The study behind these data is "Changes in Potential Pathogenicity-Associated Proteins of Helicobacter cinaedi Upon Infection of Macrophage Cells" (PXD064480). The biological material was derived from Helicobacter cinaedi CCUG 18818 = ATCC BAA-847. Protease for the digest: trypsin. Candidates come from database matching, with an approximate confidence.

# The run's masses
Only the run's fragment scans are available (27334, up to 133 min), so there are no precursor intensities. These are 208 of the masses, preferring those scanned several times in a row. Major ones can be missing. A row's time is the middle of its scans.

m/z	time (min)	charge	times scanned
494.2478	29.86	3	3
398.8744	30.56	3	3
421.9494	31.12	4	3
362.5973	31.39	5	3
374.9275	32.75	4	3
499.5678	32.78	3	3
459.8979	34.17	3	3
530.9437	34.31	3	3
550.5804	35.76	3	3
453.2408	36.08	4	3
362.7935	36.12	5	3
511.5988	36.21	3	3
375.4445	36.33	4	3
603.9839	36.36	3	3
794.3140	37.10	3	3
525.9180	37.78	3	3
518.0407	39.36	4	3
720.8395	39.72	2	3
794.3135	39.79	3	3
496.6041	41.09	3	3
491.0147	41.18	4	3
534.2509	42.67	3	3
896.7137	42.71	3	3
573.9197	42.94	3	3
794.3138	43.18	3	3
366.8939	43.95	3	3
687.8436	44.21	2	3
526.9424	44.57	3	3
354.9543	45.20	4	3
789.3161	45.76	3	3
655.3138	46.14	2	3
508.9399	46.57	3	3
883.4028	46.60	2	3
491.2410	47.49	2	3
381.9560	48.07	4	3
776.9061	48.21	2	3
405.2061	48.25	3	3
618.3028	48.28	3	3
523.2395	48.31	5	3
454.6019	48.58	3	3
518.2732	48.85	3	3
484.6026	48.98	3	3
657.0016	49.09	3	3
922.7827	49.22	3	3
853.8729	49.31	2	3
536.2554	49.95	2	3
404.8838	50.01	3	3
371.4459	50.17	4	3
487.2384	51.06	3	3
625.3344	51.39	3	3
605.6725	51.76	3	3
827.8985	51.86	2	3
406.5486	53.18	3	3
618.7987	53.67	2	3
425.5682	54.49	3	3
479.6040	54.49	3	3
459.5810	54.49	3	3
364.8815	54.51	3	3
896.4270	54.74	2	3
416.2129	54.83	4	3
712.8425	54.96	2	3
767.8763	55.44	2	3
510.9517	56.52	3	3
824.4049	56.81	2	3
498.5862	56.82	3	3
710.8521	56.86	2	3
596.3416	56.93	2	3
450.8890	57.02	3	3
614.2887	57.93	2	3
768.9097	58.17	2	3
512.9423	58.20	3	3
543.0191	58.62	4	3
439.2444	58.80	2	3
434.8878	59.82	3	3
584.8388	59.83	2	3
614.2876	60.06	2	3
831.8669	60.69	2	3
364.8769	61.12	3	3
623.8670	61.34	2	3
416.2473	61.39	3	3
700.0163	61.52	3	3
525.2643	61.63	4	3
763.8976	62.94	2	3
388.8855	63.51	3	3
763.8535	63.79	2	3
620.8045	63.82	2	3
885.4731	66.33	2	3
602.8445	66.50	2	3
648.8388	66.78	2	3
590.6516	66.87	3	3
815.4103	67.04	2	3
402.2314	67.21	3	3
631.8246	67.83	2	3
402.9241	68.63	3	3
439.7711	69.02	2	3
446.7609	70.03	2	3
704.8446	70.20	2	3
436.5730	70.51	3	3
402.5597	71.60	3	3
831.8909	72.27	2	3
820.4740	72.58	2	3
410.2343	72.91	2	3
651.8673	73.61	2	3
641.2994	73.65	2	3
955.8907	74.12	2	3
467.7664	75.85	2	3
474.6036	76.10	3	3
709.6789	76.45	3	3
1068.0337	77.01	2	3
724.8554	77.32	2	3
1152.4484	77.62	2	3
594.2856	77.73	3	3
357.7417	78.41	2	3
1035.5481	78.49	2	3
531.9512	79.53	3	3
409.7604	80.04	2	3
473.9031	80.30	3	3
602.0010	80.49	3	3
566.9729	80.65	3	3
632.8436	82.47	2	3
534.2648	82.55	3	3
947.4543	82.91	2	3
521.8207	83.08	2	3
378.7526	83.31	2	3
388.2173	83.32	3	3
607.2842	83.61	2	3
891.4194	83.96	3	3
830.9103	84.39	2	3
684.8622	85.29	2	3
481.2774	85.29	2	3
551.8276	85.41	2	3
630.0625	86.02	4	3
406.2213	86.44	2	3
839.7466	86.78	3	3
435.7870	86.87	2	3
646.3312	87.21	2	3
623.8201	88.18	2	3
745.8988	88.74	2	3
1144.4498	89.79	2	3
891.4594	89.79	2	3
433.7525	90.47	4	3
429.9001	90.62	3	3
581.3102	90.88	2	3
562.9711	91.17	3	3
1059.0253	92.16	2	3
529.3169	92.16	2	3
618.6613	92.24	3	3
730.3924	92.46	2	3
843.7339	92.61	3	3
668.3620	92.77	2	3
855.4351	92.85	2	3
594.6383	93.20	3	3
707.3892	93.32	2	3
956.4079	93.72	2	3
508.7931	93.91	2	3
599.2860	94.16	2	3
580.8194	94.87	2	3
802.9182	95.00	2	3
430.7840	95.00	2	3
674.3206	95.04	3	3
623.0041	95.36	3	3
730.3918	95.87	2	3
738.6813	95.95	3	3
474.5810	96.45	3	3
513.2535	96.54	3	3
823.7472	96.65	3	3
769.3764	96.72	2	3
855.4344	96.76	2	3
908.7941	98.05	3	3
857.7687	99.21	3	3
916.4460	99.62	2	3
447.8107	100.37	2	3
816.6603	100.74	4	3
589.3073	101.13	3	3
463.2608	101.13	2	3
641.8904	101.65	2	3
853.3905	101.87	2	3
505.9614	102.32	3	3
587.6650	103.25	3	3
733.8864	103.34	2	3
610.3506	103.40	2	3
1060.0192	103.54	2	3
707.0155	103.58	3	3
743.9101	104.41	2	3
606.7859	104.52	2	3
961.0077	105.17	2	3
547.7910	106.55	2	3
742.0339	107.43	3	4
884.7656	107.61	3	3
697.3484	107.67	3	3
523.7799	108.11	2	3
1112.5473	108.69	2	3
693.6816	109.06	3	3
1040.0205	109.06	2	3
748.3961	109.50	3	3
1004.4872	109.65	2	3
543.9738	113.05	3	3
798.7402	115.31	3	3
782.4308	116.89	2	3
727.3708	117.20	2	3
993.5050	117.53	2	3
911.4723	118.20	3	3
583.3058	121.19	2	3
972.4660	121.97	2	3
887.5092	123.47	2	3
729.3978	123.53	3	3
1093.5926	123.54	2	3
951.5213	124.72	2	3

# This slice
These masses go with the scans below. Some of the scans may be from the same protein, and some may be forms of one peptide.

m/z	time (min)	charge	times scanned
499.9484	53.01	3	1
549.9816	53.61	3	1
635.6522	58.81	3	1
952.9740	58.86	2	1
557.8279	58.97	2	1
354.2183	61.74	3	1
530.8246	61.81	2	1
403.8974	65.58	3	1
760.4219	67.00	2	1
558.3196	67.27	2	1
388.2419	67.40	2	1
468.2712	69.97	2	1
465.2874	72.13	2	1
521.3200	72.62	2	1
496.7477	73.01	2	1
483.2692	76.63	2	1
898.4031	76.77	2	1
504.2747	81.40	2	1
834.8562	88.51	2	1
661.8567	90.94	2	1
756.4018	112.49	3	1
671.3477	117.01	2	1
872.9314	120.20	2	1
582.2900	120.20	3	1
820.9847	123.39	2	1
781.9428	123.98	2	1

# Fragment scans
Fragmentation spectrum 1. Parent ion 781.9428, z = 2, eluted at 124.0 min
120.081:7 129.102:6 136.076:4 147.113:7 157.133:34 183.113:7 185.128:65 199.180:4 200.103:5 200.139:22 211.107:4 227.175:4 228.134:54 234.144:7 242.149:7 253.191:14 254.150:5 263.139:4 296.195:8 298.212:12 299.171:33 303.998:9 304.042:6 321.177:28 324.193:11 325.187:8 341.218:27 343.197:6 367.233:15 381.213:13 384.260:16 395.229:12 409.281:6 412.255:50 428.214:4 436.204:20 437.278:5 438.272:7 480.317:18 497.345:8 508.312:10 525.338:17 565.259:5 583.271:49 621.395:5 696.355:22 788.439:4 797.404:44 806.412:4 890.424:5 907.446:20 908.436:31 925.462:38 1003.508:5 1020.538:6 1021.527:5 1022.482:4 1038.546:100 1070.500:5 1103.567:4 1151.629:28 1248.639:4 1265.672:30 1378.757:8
Rank 1: IALNILQTIFDSSK [0.99]
Peak labels:
147.11 → y1 +K
234.14 → y2 +S
321.18 → y3 +S
436.20 → y4 +D
583.27 → y5 +F
696.36 → y6 +I
797.40 → y7 +T
925.46 → y8 +Q
1038.55 → y9 +L
1151.63 → y10 +I
1265.67 → y11 +N
1378.76 → y12 +L
185.13 → b2 +IA
298.21 → b3 +L
412.26 → b4 +N
525.34 → b5 +I
129.10 → y1-H2O
565.26 → y5-H2O
907.45 → y8-H2O
908.44 → y8-NH3
1020.54 → y9-H2O
1021.53 → y9-NH3
1248.64 → y11-NH3
395.23 → b4-NH3
508.31 → b5-NH3
621.40 → b6-NH3
157.13 → a2
384.26 → a4
497.35 → a5
199.18 → internal IL-CO
200.14 → internal LN-CO
227.18 → internal IL
228.13 → internal LN
242.15 → internal LQ
299.17 → internal ALN
325.19 → internal LQT-H2O
341.22 → internal LNI
343.20 → internal LQT
120.08 → F immonium

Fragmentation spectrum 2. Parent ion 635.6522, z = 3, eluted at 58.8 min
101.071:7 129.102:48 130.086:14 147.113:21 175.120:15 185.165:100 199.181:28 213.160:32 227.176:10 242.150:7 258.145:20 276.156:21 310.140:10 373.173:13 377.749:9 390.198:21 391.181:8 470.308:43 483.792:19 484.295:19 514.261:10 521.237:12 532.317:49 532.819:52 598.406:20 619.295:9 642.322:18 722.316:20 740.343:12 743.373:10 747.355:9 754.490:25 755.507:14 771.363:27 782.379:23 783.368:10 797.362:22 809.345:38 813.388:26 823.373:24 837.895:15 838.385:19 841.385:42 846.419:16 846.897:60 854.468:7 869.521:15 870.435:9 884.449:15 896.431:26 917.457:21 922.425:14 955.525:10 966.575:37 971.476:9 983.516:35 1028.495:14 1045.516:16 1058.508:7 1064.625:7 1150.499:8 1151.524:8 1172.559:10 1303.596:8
Rank 1: IVEIRNEELSSNMNEK [0.99]
Peak labels:
147.11 → y1 +K
276.16 → y2 +E
390.20 → y3 +N
521.24 → y4 +M
722.32 → y6 +SN
809.35 → y7 +S
922.43 → y8 +L
782.38 → y13^2
846.90 → y14^2 +E
896.43 → y15^2 +V
213.16 → b2 +IV
854.47 → b7
983.52 → b8 +E
129.10 → y1-H2O
130.09 → y1-NH3
258.15 → y2-H2O
373.17 → y3-NH3
837.90 → y14-H2O^2
838.39 → y14-NH3^2
185.17 → a2
955.53 → a8
Probable co-eluting peptide: YRDFTGTPPDGVKPVVR (3+, m/z 635.34): y1 175.12, y4 470.31, y5 598.41, y7 754.49, b7 841.39, y8 869.52, y9 966.58

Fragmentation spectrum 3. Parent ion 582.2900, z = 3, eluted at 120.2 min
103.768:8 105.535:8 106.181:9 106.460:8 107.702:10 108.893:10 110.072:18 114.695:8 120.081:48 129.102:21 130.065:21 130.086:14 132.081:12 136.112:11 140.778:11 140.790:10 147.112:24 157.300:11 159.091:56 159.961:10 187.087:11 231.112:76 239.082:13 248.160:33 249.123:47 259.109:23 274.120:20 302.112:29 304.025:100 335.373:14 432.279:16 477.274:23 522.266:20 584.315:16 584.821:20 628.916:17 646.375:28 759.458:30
Rank 1: EFDWDVGHLVDALTK [0.99]
Peak labels:
147.11 → y1 +K
248.16 → y2 +T
432.28 → y4 +AL
646.38 → y6 +VD
759.46 → y7 +L
477.27 → y9^2 +GH
584.32 → y11^2 +DV
129.10 → y1-H2O
130.09 → y1-NH3
259.11 → b2-H2O
249.12 → a2
274.12 → internal DW-CO
302.11 → internal DW
110.07 → H immonium
120.08 → F immonium
159.09 → W immonium
584.82 → y11^2 13C

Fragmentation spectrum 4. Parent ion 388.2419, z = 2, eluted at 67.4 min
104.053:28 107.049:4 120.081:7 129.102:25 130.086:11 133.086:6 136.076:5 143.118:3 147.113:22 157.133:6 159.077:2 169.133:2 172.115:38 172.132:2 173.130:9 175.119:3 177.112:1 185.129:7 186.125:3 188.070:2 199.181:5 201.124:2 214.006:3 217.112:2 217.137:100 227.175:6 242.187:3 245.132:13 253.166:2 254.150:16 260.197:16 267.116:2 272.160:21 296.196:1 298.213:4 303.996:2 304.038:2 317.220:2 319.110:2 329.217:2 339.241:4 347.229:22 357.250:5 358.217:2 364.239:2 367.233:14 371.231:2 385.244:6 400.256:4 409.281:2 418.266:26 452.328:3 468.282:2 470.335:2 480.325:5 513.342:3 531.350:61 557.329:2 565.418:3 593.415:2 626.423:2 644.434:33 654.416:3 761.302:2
Rank 1: MLLASIK [0.99]
Peak labels:
147.11 → y1 +K
260.20 → y2 +I
347.23 → y3 +S
418.27 → y4 +A
531.35 → y5 +L
644.43 → y6 +L
245.13 → b2 +ML
358.22 → b3 +L
129.10 → y1-H2O
130.09 → y1-NH3
242.19 → y2-H2O
329.22 → y3-H2O
400.26 → y4-H2O
201.12 → y4-NH3^2
513.34 → y5-H2O
626.42 → y6-H2O
217.14 → a2
157.13 → internal LA-CO
159.08 → internal AS
185.13 → internal LA
199.18 → internal LL-CO
227.18 → internal LL
254.15 → internal LAS-H2O
272.16 → internal LAS
298.21 → internal LLA
385.24 → internal LLAS
104.05 → M immonium

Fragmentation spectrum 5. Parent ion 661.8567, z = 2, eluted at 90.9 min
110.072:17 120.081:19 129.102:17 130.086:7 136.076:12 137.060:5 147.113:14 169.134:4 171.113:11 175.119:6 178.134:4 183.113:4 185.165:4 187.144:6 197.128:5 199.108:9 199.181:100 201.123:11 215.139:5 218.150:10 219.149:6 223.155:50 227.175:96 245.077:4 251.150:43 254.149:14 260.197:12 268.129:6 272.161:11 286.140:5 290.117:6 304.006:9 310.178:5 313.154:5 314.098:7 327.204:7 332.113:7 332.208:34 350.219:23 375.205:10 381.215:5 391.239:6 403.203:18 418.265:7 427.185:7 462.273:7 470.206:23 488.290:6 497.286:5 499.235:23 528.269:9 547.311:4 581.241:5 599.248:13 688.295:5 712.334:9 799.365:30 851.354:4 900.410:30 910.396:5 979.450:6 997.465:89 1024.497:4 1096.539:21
Rank 1: IIVPTSLEC[+57.0215]YK [0.99]
Peak labels:
147.11 → y1 +K
310.18 → y2 +Y
470.21 → y3 +C[+57.0215]
599.25 → y4 +E
712.33 → y5 +L
799.37 → y6 +S
900.41 → y7 +T
997.47 → y8 +P
499.24 → y8^2
1096.54 → y9 +V
227.18 → b2 +II
129.10 → y1-H2O
130.09 → y1-NH3
581.24 → y4-H2O
979.45 → y8-H2O
199.18 → a2
169.13 → internal VP-CO
171.11 → internal PT-CO
183.11 → internal SL-H2O
197.13 → internal VP
199.11 → internal PT
201.12 → internal SL
268.13 → internal PTS-H2O
286.14 → internal PTS
528.27 → internal PTSLE
688.30 → internal PTSLEC[+57.0215]
136.08 → Y immonium

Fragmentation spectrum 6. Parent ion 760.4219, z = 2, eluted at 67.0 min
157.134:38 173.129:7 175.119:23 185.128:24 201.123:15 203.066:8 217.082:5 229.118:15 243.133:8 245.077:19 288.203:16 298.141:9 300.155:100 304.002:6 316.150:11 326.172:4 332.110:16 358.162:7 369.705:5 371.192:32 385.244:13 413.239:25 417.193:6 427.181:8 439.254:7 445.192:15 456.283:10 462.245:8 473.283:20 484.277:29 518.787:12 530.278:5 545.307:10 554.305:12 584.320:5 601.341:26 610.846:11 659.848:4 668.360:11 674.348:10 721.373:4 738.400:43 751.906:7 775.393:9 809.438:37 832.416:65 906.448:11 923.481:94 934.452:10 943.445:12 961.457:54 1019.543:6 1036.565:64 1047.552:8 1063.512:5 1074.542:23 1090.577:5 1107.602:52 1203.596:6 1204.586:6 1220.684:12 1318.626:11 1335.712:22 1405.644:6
Rank 1: AIDLAINAHQGQLR [0.99]
Peak labels:
175.12 → y1 +R
288.20 → y2 +L
473.28 → y4 +GQ
601.34 → y5 +Q
738.40 → y6 +H
809.44 → y7 +A
923.48 → y8 +N
462.25 → y8^2
1036.57 → y9 +I
518.79 → y9^2
1107.60 → y10 +A
554.31 → y10^2
1220.68 → y11 +L
610.85 → y11^2
1335.71 → y12 +D
668.36 → y12^2
185.13 → b2 +AI
300.16 → b3 +D
413.24 → b4 +L
484.28 → b5 +A
1047.55 → b10
584.32 → y5-NH3
721.37 → y6-NH3
906.45 → y8-NH3
1019.54 → y9-NH3
1090.58 → y10-NH3
659.85 → y12-NH3^2
157.13 → a2
385.24 → a4
456.28 → a5
751.91 → prec-NH3^2
229.12 → internal ID
Probable co-eluting peptide: LSDELEGTEQEIR (2+, m/z 759.87): b2 201.12, b3 316.15, b4 445.19, y4 545.31, y5 674.35, y6 775.39, y7 832.42, y8 961.46, y9 1074.54, y12 1405.64

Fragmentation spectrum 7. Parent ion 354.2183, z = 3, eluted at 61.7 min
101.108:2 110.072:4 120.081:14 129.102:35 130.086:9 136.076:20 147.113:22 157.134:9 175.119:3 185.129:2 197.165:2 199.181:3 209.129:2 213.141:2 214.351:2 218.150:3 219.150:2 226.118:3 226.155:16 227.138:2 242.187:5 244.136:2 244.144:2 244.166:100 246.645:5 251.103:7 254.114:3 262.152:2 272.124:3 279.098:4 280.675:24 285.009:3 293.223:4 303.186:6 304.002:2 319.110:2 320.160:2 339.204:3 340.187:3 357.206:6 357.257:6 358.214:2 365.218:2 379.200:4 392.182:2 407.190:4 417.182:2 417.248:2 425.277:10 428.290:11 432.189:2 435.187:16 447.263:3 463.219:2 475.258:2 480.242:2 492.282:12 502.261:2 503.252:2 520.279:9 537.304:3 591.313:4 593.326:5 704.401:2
Rank 1: LKDYIAIPK [0.99]
Peak labels:
147.11 → y1 +K
244.17 → y2 +P
428.29 → y4 +AI
242.19 → b2 +LK
357.21 → b3 +D
520.28 → b4 +Y
704.40 → b6 +IA
129.10 → y1-H2O
130.09 → y1-NH3
226.16 → y2-H2O
227.14 → y2-NH3
339.20 → b3-H2O
340.19 → b3-NH3
502.26 → b4-H2O
503.25 → b4-NH3
492.28 → a4
157.13 → internal IA-CO
185.13 → internal IA
251.10 → internal DY-CO
279.10 → internal DY
392.18 → internal DYI
407.19 → internal KDY
463.22 → internal DYIA
101.11 → K immonium
136.08 → Y immonium

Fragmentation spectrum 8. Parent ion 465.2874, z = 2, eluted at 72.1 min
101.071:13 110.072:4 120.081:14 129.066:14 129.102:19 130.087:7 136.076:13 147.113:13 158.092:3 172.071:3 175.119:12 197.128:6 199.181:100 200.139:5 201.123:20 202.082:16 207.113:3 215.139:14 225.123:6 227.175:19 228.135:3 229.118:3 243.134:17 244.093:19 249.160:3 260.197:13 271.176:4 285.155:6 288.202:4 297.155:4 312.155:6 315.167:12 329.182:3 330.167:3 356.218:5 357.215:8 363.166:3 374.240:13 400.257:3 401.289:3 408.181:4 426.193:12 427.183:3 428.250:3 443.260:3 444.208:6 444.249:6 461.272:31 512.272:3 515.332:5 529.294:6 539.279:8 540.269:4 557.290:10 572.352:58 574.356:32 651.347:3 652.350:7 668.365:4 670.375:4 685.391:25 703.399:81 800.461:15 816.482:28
Rank 1: IIELSNLK [0.99]
Peak labels:
147.11 → y1 +K
260.20 → y2 +L
374.24 → y3 +N
461.27 → y4 +S
574.36 → y5 +L
703.40 → y6 +E
816.48 → y7 +I
227.18 → b2 +II
356.22 → b3 +E
670.38 → b6 +LSN
129.10 → y1-H2O
130.09 → y1-NH3
357.22 → y3-NH3
443.26 → y4-H2O
444.25 → y4-NH3
685.39 → y6-H2O
199.18 → a2
200.14 → internal NL-CO
201.12 → internal LS
202.08 → internal SN
215.14 → internal IE-CO
225.12 → internal IE-H2O
228.14 → internal NL
243.13 → internal IE
297.16 → internal LSN-H2O
312.16 → internal ELS-H2O
315.17 → internal LSN
330.17 → internal ELS
428.25 → internal LSNL
444.21 → internal ELSN

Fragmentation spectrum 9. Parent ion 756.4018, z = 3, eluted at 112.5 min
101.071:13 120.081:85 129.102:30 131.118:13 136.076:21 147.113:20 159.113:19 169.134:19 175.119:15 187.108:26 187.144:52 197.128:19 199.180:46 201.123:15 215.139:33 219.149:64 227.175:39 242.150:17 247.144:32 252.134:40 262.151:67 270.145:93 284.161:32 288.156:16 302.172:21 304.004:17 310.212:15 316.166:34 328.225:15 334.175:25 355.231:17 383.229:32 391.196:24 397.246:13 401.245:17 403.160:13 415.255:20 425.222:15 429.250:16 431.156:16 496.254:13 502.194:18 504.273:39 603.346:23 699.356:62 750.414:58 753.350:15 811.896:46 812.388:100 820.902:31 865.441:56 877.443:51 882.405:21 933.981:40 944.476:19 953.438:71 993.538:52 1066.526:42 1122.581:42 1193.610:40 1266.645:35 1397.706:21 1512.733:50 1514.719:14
Rank 1: VSTILLQN[+0.9840]GFAEKDFVIESR [0.99]
Peak labels:
175.12 → y1 +R
262.15 → y2 +S
391.20 → y3 +E
504.27 → y4 +I
603.35 → y5 +V
750.41 → y6 +F
865.44 → y7 +D
993.54 → y8 +K
1122.58 → y9 +E
1193.61 → y10 +A
1397.71 → y12 +GF
699.36 → y12^2
1512.73 → y13 +N[+0.9840]
820.90 → y14^2 +Q
877.44 → y15^2 +L
933.98 → y16^2 +L
187.11 → b2 +VS
288.16 → b3 +T
401.25 → b4 +I
811.90 → y14-H2O^2
812.39 → y14-NH3^2
270.15 → b3-H2O
383.23 → b4-H2O
159.11 → a2
187.14 → internal TI-CO
197.13 → internal TI-H2O
199.18 → internal IL-CO
215.14 → internal TI
219.15 → internal FV-CO
227.18 → internal IL
242.15 → internal LQ
247.14 → internal FV
284.16 → internal STI-H2O
302.17 → internal STI
310.21 → internal TIL-H2O
328.23 → internal TIL
355.23 → internal LLQ
415.26 → internal STIL
101.07 → Q immonium
120.08 → F immonium

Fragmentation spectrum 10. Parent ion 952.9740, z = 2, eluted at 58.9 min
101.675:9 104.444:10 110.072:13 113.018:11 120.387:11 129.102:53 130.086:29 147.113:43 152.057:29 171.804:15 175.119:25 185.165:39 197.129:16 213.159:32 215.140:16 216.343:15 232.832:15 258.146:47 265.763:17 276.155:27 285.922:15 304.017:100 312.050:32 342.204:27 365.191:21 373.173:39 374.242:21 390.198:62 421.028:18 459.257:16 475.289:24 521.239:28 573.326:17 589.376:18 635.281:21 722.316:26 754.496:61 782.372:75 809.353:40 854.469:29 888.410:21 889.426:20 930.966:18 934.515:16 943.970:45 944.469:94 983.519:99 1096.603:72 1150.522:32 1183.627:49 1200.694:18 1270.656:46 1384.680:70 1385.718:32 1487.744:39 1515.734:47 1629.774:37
The same neutral mass as scan 2, in a different charge state and at about the same time. The peaks in common include that scan's b8, y1, y2, y3, y4, y6, y7 and y13^2.
Rank 1: IVEIRNEELSSNMNEK [0.99]
Peak labels:
147.11 → y1 +K
276.16 → y2 +E
390.20 → y3 +N
521.24 → y4 +M
635.28 → y5 +N
722.32 → y6 +S
809.35 → y7 +S
782.37 → y13^2
213.16 → b2 +IV
342.20 → b3 +E
854.47 → b7
983.52 → b8 +E
1096.60 → b9 +L
1183.63 → b10 +S
1270.66 → b11 +S
1384.68 → b12 +N
1515.73 → b13 +M
1629.77 → b14 +N
129.10 → y1-H2O
130.09 → y1-NH3
258.15 → y2-H2O
373.17 → y3-NH3
185.17 → a2
1487.74 → a13
943.97 → prec-H2O^2
944.47 → prec-NH3^2

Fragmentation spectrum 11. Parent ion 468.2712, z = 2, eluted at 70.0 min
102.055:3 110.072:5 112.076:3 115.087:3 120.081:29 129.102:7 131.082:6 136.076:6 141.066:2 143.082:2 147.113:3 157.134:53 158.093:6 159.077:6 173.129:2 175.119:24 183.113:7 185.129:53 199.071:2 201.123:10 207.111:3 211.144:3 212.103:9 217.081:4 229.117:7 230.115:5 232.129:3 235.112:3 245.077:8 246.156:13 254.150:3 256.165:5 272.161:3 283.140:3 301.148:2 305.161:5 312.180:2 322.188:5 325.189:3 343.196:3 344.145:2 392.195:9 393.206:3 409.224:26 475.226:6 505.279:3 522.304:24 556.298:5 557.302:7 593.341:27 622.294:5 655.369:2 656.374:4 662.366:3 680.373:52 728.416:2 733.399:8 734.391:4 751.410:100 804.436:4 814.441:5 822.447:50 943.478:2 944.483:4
Rank 1: LAASALSFR [0.99]
Peak labels:
175.12 → y1 +R
322.19 → y2 +F
409.22 → y3 +S
522.30 → y4 +L
593.34 → y5 +A
680.37 → y6 +S
751.41 → y7 +A
822.45 → y8 +A
185.13 → b2 +LA
256.17 → b3 +A
343.20 → b4 +S
158.09 → y1-NH3
305.16 → y2-NH3
392.20 → y3-NH3
505.28 → y4-NH3
662.37 → y6-H2O
733.40 → y7-H2O
734.39 → y7-NH3
804.44 → y8-H2O
325.19 → b4-H2O
157.13 → a2
115.09 → internal AA-CO
131.08 → internal AS-CO
141.07 → internal AS-H2O
143.08 → internal AA
159.08 → internal AS
173.13 → internal LS-CO
183.11 → internal LS-H2O
201.12 → internal LS
212.10 → internal AAS-H2O
230.12 → internal AAS
254.15 → internal SAL-H2O
272.16 → internal SAL
301.15 → internal AASA
120.08 → F immonium

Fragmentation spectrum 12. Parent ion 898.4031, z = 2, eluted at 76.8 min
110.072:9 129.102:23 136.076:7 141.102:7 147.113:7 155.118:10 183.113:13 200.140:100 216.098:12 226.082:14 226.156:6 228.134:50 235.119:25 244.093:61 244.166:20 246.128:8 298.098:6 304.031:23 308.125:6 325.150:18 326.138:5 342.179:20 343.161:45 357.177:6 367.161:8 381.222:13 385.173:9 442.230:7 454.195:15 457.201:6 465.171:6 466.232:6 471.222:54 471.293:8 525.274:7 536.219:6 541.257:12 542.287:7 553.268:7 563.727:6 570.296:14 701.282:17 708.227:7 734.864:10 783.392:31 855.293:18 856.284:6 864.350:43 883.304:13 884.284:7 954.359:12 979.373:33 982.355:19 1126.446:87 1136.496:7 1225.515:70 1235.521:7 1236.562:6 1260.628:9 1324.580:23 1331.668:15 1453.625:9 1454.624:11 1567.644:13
Rank 1: NINEVVFDYC[+57.0215]C[+57.0215]HPK at M+1 [0.99]
Peak labels:
147.11 → y1 +K
244.17 → y2 +P
381.22 → y3 +H
541.26 → y4 +C[+57.0215]
701.28 → y5 +C[+57.0215]
864.35 → y6 +Y
979.37 → y7 +D
1126.45 → y8 +F
563.73 → y8^2
1225.52 → y9 +V
1324.58 → y10 +V
1453.63 → y11 +E
228.13 → b2 +NI
342.18 → b3 +N
471.22 → b4 +E
570.30 → b5 +V
129.10 → y1-H2O
226.16 → y2-H2O
325.15 → b3-NH3
454.20 → b4-NH3
553.27 → b5-NH3
200.14 → a2
216.10 → internal NE-CO
226.08 → internal NE-H2O
235.12 → internal HP
244.09 → internal NE
298.10 → internal C[+57.0215]H
343.16 → internal NEV
357.18 → internal INE
442.23 → internal NEVV
110.07 → H immonium
136.08 → Y immonium
1454.62 → y11 13C

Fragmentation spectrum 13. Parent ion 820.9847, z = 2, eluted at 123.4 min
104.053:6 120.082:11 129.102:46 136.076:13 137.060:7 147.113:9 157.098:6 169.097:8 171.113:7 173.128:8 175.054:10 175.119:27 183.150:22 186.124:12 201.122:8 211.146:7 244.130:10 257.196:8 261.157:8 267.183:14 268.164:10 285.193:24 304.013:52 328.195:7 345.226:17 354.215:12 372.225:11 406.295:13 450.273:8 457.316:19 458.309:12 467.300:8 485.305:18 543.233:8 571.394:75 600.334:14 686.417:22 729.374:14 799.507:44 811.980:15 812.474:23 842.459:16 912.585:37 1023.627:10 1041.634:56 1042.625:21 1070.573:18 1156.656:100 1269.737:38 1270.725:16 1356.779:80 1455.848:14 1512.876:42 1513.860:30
Rank 1: KGVSIDEILDLLAVR [0.99]
Peak labels:
175.12 → y1 +R
345.23 → y3 +AV
458.31 → y4 +L
571.39 → y5 +L
686.42 → y6 +D
799.51 → y7 +L
912.59 → y8 +I
1041.63 → y9 +E
1156.66 → y10 +D
1269.74 → y11 +I
1356.78 → y12 +S
1455.85 → y13 +V
1512.88 → y14 +G
186.12 → b2 +KG
285.19 → b3 +V
372.23 → b4 +S
485.31 → b5 +I
600.33 → b6 +D
729.37 → b7 +E
842.46 → b8 +I
1070.57 → b10 +LD
328.20 → y3-NH3
1023.63 → y9-H2O
169.10 → b2-NH3
267.18 → b3-H2O
268.16 → b3-NH3
354.22 → b4-H2O
467.30 → b5-H2O
257.20 → a3
457.32 → a5
811.98 → prec-H2O^2
812.47 → prec-NH3^2
129.10 → internal GV-CO
157.10 → internal GV
171.11 → internal AV
173.13 → internal SI-CO
201.12 → internal SI
244.13 → internal GVS

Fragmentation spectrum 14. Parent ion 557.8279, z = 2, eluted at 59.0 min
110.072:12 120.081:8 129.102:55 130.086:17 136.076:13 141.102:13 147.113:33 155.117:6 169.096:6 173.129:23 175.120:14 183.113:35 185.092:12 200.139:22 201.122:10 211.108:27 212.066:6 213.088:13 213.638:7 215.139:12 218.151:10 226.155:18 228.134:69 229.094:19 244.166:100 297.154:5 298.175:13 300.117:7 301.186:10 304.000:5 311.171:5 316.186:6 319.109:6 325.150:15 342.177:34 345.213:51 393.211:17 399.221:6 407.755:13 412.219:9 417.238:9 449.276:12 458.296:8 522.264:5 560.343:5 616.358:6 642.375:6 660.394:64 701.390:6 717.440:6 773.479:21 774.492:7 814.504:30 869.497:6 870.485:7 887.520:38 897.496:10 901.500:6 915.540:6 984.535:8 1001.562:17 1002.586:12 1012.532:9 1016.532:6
Rank 1: LNNLTTITPK [0.99]
Peak labels:
147.11 → y1 +K
244.17 → y2 +P
345.21 → y3 +T
458.30 → y4 +I
660.39 → y6 +TT
773.48 → y7 +L
887.52 → y8 +N
1001.56 → y9 +N
228.13 → b2 +LN
342.18 → b3 +N
129.10 → y1-H2O
130.09 → y1-NH3
226.16 → y2-H2O
984.54 → y9-NH3
211.11 → b2-NH3
325.15 → b3-NH3
200.14 → a2
215.14 → internal LT
229.09 → internal NN
298.18 → internal LTT-H2O
316.19 → internal LTT

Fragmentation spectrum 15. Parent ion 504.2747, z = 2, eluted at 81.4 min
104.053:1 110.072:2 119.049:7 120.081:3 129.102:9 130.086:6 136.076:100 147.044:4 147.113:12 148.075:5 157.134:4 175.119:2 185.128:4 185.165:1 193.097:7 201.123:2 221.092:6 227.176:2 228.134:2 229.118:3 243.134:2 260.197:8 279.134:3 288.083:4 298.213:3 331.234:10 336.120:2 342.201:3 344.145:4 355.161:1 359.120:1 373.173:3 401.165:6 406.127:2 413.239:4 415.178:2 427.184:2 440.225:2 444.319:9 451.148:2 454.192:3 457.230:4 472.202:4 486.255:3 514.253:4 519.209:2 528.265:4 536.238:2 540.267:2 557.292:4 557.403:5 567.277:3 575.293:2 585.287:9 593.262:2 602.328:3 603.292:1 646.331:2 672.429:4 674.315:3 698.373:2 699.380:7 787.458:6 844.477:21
Rank 1: YGDDILAIK [0.99]
Peak labels:
147.11 → y1 +K
260.20 → y2 +I
331.23 → y3 +A
444.32 → y4 +L
557.40 → y5 +I
672.43 → y6 +D
787.46 → y7 +D
844.48 → y8 +G
221.09 → b2 +YG
336.12 → b3 +D
451.15 → b4 +D
129.10 → y1-H2O
130.09 → y1-NH3
193.10 → a2
157.13 → internal LA-CO
185.13 → internal LA
201.12 → internal DI-CO
227.18 → internal IL
229.12 → internal DI
288.08 → internal GDD
298.21 → internal ILA
342.20 → internal DIL
344.15 → internal DDI
401.17 → internal GDDI
413.24 → internal DILA
457.23 → internal DDIL
136.08 → Y immonium

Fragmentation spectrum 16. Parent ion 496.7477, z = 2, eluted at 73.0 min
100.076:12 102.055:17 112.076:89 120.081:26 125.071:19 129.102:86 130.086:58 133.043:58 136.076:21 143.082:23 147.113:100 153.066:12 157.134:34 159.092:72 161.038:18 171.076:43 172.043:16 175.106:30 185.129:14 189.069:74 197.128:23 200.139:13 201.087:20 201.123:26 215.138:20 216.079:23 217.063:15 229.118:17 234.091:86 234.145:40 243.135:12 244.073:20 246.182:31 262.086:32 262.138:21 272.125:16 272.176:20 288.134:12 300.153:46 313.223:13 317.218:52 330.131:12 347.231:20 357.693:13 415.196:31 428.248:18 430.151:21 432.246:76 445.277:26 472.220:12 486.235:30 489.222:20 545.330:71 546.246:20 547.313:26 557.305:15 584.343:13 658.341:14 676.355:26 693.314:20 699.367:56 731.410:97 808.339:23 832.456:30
Rank 1: C[+57.0215]TWIDAVK [0.99]
Peak labels:
147.11 → y1 +K
246.18 → y2 +V
317.22 → y3 +A
432.25 → y4 +D
545.33 → y5 +I
731.41 → y6 +W
832.46 → y7 +T
262.09 → b2 +C[+57.0215]T
129.10 → y1-H2O
130.09 → y1-NH3
357.69 → y6-NH3^2
244.07 → b2-H2O
430.15 → b3-H2O
133.04 → a1
234.09 → a2
300.15 → internal IDA
415.20 → internal WID
486.24 → internal WIDA
159.09 → W immonium

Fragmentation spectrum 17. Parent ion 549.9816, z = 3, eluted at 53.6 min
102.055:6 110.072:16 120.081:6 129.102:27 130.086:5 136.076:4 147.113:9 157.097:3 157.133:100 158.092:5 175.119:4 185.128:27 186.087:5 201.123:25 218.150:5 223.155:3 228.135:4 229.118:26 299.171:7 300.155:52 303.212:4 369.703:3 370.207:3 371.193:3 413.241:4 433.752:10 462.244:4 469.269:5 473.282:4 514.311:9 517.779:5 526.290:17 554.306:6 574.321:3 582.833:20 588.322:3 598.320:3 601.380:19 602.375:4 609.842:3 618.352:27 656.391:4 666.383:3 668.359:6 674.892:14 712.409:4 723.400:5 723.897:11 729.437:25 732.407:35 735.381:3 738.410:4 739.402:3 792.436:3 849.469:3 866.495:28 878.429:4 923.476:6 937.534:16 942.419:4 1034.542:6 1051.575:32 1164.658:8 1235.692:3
Against scan 6, this peptide measures about 128.09 Da heavier. Recurring here: scan 6's b2, b3 and b4. Moved by the same mass: that scan's y1 to 303.21 (y2 here), y4 to 601.38 (y5 here), y5 to 729.44 (y6 here), y6 to 866.50 (y7 here), y7 to 937.53 (y8 here).
Rank 1: AIDLAINAHQGQLRK [0.99]
Peak labels:
147.11 → y1 +K
303.21 → y2 +R
601.38 → y5 +GQL
729.44 → y6 +Q
866.50 → y7 +H
433.75 → y7^2
937.53 → y8 +A
469.27 → y8^2
1051.58 → y9 +N
526.29 → y9^2
1164.66 → y10 +I
582.83 → y10^2
1235.69 → y11 +A
618.35 → y11^2
674.89 → y12^2 +L
732.41 → y13^2 +D
185.13 → b2 +AI
300.16 → b3 +D
413.24 → b4 +L
129.10 → y1-H2O
130.09 → y1-NH3
712.41 → y6-NH3
849.47 → y7-NH3
1034.54 → y9-NH3
517.78 → y9-NH3^2
574.32 → y10-NH3^2
609.84 → y11-NH3^2
666.38 → y12-NH3^2
723.40 → y13-H2O^2
723.90 → y13-NH3^2
157.13 → a2
158.09 → internal NA-CO
186.09 → internal NA
201.12 → internal ID-CO
228.14 → internal IN
229.12 → internal ID
299.17 → internal AIN
370.21 → internal AINA
110.07 → H immonium

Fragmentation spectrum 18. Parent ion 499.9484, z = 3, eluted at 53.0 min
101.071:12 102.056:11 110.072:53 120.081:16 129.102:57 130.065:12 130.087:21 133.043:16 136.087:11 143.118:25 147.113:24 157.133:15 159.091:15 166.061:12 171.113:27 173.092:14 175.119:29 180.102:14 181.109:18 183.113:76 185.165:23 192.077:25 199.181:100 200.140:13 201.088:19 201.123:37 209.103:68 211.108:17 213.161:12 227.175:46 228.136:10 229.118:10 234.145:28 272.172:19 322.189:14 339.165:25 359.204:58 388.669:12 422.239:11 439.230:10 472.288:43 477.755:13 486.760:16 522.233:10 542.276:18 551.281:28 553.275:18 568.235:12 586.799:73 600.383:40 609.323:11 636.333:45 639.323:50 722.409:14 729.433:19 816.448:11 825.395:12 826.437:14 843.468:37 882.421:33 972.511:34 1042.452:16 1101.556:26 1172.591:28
Rank 1: ILVAEENEKISPR [0.99]
Peak labels:
175.12 → y1 +R
272.17 → y2 +P
359.20 → y3 +S
472.29 → y4 +I
600.38 → y5 +K
843.47 → y7 +NE
422.24 → y7^2
972.51 → y8 +E
486.76 → y8^2
1101.56 → y9 +E
551.28 → y9^2
1172.59 → y10 +A
586.80 → y10^2
636.33 → y11^2 +V
227.18 → b2 +IL
228.14 → y4-NH3^2
826.44 → y7-NH3
477.76 → y8-H2O^2
542.28 → y9-H2O^2
199.18 → a2
143.12 → internal VA-CO
171.11 → internal VA
173.09 → internal AE-CO
183.11 → internal IS-H2O
185.17 → internal LV-CO
201.09 → internal AE
201.12 → internal IS
213.16 → internal LV
102.06 → E immonium

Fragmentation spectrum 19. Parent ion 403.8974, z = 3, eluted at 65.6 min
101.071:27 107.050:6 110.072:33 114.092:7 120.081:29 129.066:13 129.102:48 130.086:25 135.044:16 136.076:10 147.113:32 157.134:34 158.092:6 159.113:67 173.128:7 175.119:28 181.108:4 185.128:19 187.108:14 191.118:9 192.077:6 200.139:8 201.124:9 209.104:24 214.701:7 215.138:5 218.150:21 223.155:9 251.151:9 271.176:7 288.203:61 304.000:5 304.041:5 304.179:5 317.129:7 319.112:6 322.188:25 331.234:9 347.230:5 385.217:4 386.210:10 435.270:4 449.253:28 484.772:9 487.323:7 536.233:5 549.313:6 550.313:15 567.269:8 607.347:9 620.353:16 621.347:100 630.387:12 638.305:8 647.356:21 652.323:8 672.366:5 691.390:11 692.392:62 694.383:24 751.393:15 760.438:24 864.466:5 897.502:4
Rank 1: GALAHIC[+57.0215]GVLAK [0.99]
Peak labels:
147.11 → y1 +K
218.15 → y2 +A
331.23 → y3 +L
487.32 → y5 +GV
647.36 → y6 +C[+57.0215]
760.44 → y7 +I
897.50 → y8 +H
449.25 → y8^2
484.77 → y9^2 +A
129.07 → b2 +GA
129.10 → y1-H2O
130.09 → y1-NH3
200.14 → y2-H2O
201.12 → y2-NH3
101.07 → a2
317.13 → internal C[+57.0215]GV
322.19 → internal LAH
435.27 → internal LAHI
110.07 → H immonium

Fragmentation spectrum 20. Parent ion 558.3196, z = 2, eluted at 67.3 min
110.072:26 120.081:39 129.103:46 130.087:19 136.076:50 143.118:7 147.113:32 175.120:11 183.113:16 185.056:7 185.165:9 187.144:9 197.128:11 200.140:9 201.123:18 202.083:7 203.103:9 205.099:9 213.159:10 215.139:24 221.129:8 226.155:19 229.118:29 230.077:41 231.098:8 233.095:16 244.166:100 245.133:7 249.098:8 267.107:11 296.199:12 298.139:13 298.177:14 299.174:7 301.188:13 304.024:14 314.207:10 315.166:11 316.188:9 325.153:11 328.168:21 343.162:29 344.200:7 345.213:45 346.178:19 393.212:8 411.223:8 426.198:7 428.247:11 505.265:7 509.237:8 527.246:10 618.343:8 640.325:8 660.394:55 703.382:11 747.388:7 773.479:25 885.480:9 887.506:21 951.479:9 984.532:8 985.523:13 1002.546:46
Relative to scan 14, the neutral mass is about 0.98 Da heavier. Shared peaks include scan 14's y1, y2, y3, y6 and y7. Shifted by that mass: that scan's b2 to 229.12, b3 to 343.16, y9 to 1002.55.
Rank 1: LN[+0.9840]NLTTITPK [0.99]
Peak labels:
147.11 → y1 +K
244.17 → y2 +P
345.21 → y3 +T
660.39 → y6 +TTI
773.48 → y7 +L
1002.55 → y9 +N[+0.9840]N
229.12 → b2 +LN[+0.9840]
343.16 → b3 +N
129.10 → y1-H2O
130.09 → y1-NH3
226.16 → y2-H2O
984.53 → y9-H2O
985.52 → y9-NH3
325.15 → b3-H2O
640.33 → b6-H2O
201.12 → a2
315.17 → a3
187.14 → internal LT-CO
197.13 → internal LT-H2O
202.08 → internal N[+0.9840]N-CO
203.10 → internal TT
215.14 → internal LT
230.08 → internal N[+0.9840]N
298.18 → internal LTT-H2O
316.19 → internal LTT

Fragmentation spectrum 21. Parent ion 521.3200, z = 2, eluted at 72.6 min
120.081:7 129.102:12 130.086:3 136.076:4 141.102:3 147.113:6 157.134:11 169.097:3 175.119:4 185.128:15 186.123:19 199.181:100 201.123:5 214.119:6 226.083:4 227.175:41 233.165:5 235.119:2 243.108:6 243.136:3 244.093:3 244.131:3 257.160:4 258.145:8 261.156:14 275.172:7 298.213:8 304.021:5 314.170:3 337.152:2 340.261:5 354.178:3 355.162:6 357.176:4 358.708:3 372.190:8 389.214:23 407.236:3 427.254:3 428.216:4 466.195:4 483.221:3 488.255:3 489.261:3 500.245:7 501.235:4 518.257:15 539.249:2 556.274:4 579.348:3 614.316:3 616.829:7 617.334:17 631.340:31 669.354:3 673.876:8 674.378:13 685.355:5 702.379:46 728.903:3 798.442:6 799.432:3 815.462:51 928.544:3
Rank 1: LIIALENQK [0.99]
Peak labels:
147.11 → y1 +K
275.17 → y2 +Q
389.21 → y3 +N
518.26 → y4 +E
631.34 → y5 +L
702.38 → y6 +A
815.46 → y7 +I
928.54 → y8 +I
227.18 → b2 +LI
340.26 → b3 +I
129.10 → y1-H2O
130.09 → y1-NH3
257.16 → y2-H2O
258.15 → y2-NH3
372.19 → y3-NH3
500.25 → y4-H2O
501.24 → y4-NH3
614.32 → y5-NH3
685.36 → y6-NH3
798.44 → y7-NH3
199.18 → a2
157.13 → internal IA-CO
185.13 → internal IA
226.08 → internal EN-H2O
243.11 → internal NQ
243.14 → internal LE
244.09 → internal EN
298.21 → internal IIA
314.17 → internal ALE
357.18 → internal LEN
427.25 → internal IALE
428.22 → internal ALEN

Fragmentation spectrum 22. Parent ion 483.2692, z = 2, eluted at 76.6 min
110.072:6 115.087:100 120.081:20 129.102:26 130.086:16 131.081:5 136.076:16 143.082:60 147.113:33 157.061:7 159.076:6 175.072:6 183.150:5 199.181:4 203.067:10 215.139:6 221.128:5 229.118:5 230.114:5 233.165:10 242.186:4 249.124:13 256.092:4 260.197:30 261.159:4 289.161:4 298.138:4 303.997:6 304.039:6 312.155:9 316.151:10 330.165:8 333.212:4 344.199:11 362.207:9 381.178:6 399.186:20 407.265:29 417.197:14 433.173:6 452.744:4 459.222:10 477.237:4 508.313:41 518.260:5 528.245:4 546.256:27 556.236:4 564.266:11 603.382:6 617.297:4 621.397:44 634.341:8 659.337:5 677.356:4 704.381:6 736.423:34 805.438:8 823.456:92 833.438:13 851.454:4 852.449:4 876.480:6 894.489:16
Rank 1: AASDLTFLK [0.99]
Peak labels:
147.11 → y1 +K
260.20 → y2 +L
407.27 → y3 +F
508.31 → y4 +T
621.40 → y5 +L
736.42 → y6 +D
823.46 → y7 +S
894.49 → y8 +A
143.08 → b2 +AA
230.11 → b3 +S
129.10 → y1-H2O
130.09 → y1-NH3
242.19 → y2-H2O
603.38 → y5-H2O
805.44 → y7-H2O
876.48 → y8-H2O
115.09 → a2
131.08 → internal AS-CO
159.08 → internal AS
175.07 → internal SD-CO
203.07 → internal SD
215.14 → internal LT
221.13 → internal TF-CO
229.12 → internal DL
233.17 → internal FL-CO
249.12 → internal TF
261.16 → internal FL
298.14 → internal SDL-H2O
312.16 → internal DLT-H2O
316.15 → internal SDL
330.17 → internal DLT
344.20 → internal LTF-H2O
362.21 → internal LTF
417.20 → internal SDLT
477.24 → internal DLTF
120.08 → F immonium

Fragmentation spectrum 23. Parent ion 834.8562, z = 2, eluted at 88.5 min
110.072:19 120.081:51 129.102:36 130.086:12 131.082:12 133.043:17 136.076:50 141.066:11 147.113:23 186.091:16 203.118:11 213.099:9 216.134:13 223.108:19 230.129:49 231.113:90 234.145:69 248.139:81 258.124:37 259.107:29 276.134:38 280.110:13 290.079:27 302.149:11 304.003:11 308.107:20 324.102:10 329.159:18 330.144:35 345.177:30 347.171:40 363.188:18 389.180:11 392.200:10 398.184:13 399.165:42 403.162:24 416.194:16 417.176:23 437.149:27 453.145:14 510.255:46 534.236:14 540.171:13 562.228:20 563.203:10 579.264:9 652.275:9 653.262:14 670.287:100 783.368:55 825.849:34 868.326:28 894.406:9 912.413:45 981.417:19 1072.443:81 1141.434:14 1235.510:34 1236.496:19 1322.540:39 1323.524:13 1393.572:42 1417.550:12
Rank 1: QFASYC[+57.0215]EIC[+57.0215]FESK [0.99]
Peak labels:
147.11 → y1 +K
234.15 → y2 +S
363.19 → y3 +E
510.26 → y4 +F
670.29 → y5 +C[+57.0215]
783.37 → y6 +I
912.41 → y7 +E
1072.44 → y8 +C[+57.0215]
1235.51 → y9 +Y
1322.54 → y10 +S
1393.57 → y11 +A
276.13 → b2 +QF
347.17 → b3 +A
129.10 → y1-H2O
130.09 → y1-NH3
216.13 → y2-H2O
345.18 → y3-H2O
652.28 → y5-H2O
653.26 → y5-NH3
894.41 → y7-H2O
258.12 → b2-H2O
259.11 → b2-NH3
329.16 → b3-H2O
330.14 → b3-NH3
416.19 → b4-H2O
417.18 → b4-NH3
868.33 → b7-H2O
981.42 → b8-H2O
1141.43 → b9-H2O
1417.55 → b11-H2O
248.14 → a2
825.85 → prec-H2O^2
280.11 → internal C[+57.0215]F-CO
290.08 → internal C[+57.0215]E
308.11 → internal C[+57.0215]F
324.10 → internal YC[+57.0215]
403.16 → internal C[+57.0215]EI
437.15 → internal C[+57.0215]FE
453.15 → internal YC[+57.0215]E
120.08 → F immonium
133.04 → C(cam) immonium
136.08 → Y immonium

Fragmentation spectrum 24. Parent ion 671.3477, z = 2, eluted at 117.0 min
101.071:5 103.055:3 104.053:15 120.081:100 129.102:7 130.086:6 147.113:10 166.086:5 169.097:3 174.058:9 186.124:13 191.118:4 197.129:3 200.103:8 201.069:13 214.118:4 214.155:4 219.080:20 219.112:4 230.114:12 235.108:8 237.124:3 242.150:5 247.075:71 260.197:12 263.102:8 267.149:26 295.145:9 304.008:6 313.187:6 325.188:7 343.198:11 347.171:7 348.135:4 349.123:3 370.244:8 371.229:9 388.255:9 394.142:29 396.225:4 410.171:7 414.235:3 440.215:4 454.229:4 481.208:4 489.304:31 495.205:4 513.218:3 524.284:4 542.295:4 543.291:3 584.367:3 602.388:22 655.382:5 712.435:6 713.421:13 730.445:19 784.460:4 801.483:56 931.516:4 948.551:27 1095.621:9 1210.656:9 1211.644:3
Rank 1: MDFFAQLTQIK [0.99]
Peak labels:
147.11 → y1 +K
260.20 → y2 +I
388.26 → y3 +Q
489.30 → y4 +T
602.39 → y5 +L
730.45 → y6 +Q
801.48 → y7 +A
948.55 → y8 +F
1095.62 → y9 +F
1210.66 → y10 +D
247.08 → b2 +MD
394.14 → b3 +F
129.10 → y1-H2O
130.09 → y1-NH3
370.24 → y3-H2O
371.23 → y3-NH3
712.44 → y6-H2O
713.42 → y6-NH3
784.46 → y7-NH3
931.52 → y8-NH3
219.08 → a2
191.12 → internal FA-CO
200.10 → internal AQ
214.16 → internal QL-CO
219.11 → internal FA
230.11 → internal TQ
235.11 → internal DF-CO
242.15 → internal QL
263.10 → internal DF
267.15 → internal FF-CO
295.15 → internal FF
313.19 → internal AQL
325.19 → internal QLT-H2O
343.20 → internal QLT
347.17 → internal FAQ
410.17 → internal DFF
414.24 → internal AQLT
481.21 → internal DFFA
101.07 → Q immonium
104.05 → M immonium
120.08 → F immonium

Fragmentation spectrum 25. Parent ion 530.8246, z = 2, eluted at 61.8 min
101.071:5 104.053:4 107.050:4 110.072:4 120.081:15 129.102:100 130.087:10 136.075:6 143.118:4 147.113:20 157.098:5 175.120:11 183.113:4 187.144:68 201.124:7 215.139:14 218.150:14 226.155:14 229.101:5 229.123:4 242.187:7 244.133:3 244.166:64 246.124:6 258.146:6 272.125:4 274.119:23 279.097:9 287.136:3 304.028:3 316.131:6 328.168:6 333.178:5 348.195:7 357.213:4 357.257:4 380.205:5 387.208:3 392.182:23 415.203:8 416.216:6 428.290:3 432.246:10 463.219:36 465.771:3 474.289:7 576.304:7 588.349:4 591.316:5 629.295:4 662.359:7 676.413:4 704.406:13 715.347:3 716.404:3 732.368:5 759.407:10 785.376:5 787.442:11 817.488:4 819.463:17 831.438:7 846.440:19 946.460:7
The same neutral mass as scan 7, in a different charge state and at about the same time. Recurring here: that scan's b2, b3, b6, y1, y2 and y4.
Rank 1: LKDYIAIPK [0.99]
Peak labels:
147.11 → y1 +K
244.17 → y2 +P
428.29 → y4 +AI
819.46 → y7 +DYI
474.29 → y8^2 +K
242.19 → b2 +LK
357.21 → b3 +D
704.41 → b6 +YIA
817.49 → b7 +I
129.10 → y1-H2O
130.09 → y1-NH3
226.16 → y2-H2O
465.77 → y8-NH3^2
348.20 → internal YIA
392.18 → internal DYI
463.22 → internal DYIA
136.08 → Y immonium

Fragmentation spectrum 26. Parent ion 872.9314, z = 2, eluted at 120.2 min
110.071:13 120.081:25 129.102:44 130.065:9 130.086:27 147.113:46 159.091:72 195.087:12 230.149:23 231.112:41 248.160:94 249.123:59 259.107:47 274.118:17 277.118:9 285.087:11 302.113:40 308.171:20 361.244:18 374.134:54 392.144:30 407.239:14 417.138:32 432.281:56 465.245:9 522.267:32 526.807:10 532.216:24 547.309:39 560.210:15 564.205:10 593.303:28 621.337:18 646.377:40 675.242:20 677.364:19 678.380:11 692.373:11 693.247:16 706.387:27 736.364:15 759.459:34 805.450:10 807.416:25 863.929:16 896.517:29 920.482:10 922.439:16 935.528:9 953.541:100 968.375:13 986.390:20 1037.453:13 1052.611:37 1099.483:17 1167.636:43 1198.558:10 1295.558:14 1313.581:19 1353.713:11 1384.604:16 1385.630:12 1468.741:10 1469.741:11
The same neutral mass as scan 3, in a different charge state and at about the same time. The peaks in common include scan 3's y1, y2, y4, y6 and y7.
Rank 1: EFDWDVGHLVDALTK [0.99]
Peak labels:
147.11 → y1 +K
248.16 → y2 +T
361.24 → y3 +L
432.28 → y4 +A
547.31 → y5 +D
646.38 → y6 +V
759.46 → y7 +L
896.52 → y8 +H
953.54 → y9 +G
1052.61 → y10 +V
526.81 → y10^2
1167.64 → y11 +D
1353.71 → y12 +W
677.36 → y12^2
1468.74 → y13 +D
277.12 → b2 +EF
392.14 → b3 +D
693.25 → b5 +WD
986.39 → b8 +VGH
1099.48 → b9 +L
1198.56 → b10 +V
1313.58 → b11 +D
1384.60 → b12 +A
129.10 → y1-H2O
130.09 → y1-NH3
230.15 → y2-H2O
935.53 → y9-H2O
259.11 → b2-H2O
374.13 → b3-H2O
560.21 → b4-H2O
675.24 → b5-H2O
1295.56 → b11-H2O
249.12 → a2
863.93 → prec-H2O^2
195.09 → internal GH
274.12 → internal DW-CO
302.11 → internal DW
308.17 → internal GHL
407.24 → internal VGHL
417.14 → internal DWD
465.25 → internal HLVD
564.21 → internal FDWD
110.07 → H immonium
120.08 → F immonium
159.09 → W immonium
1469.74 → y13 13C

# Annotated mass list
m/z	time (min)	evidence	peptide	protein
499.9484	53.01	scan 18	ILVAEENEKISPR	spoT
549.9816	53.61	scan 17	AIDLAINAHQGQLRK	spoT
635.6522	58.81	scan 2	IVEIRNEELSSNMNEK	spoT
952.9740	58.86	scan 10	IVEIRNEELSSNMNEK	spoT
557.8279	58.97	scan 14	LNNLTTITPK	spoT
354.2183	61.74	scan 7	LKDYIAIPK	spoT
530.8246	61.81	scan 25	LKDYIAIPK	spoT
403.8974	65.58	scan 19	GALAHIC[+57.0215]GVLAK	spoT
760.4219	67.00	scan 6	AIDLAINAHQGQLR	spoT
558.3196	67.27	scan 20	LN[+0.9840]NLTTITPK	spoT
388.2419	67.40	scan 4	MLLASIK	spoT
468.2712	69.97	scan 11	LAASALSFR	spoT
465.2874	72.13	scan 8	IIELSNLK	spoT
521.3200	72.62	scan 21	LIIALENQK	spoT
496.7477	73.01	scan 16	C[+57.0215]TWIDAVK	spoT
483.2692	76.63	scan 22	AASDLTFLK	spoT
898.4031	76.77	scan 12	NINEVVFDYC[+57.0215]C[+57.0215]HPK at M+1	spoT
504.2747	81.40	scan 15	YGDDILAIK	spoT
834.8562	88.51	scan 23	QFASYC[+57.0215]EIC[+57.0215]FESK	spoT
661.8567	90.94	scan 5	IIVPTSLEC[+57.0215]YK	spoT
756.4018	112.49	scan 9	VSTILLQN[+0.9840]GFAEKDFVIESR	spoT
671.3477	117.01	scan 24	MDFFAQLTQIK	spoT
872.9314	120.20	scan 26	EFDWDVGHLVDALTK	spoT
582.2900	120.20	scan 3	EFDWDVGHLVDALTK	spoT
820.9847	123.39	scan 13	KGVSIDEILDLLAVR	spoT
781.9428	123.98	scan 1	IALNILQTIFDSSK	spoT

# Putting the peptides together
- Scans 1, 2, 3, 4, 5, 6, 7, 8, 9, 10, 11, 12, 13, 14, 15, 16, 17, 18, 19, 20, 21, 22, 23, 24, 25 and 26: 22 peptides of Guanosine-pyrophosphohydrolase (spoT, A0AAI8QFH6). These scans cover residues 1-11, 20-29, 33-47, 95-134, 136-142, 234-253, 267-292, 308-316, 452-472, 495-508, 527-535, 577-599, 639-659, 675-687 and 704-711 of its 716 residues.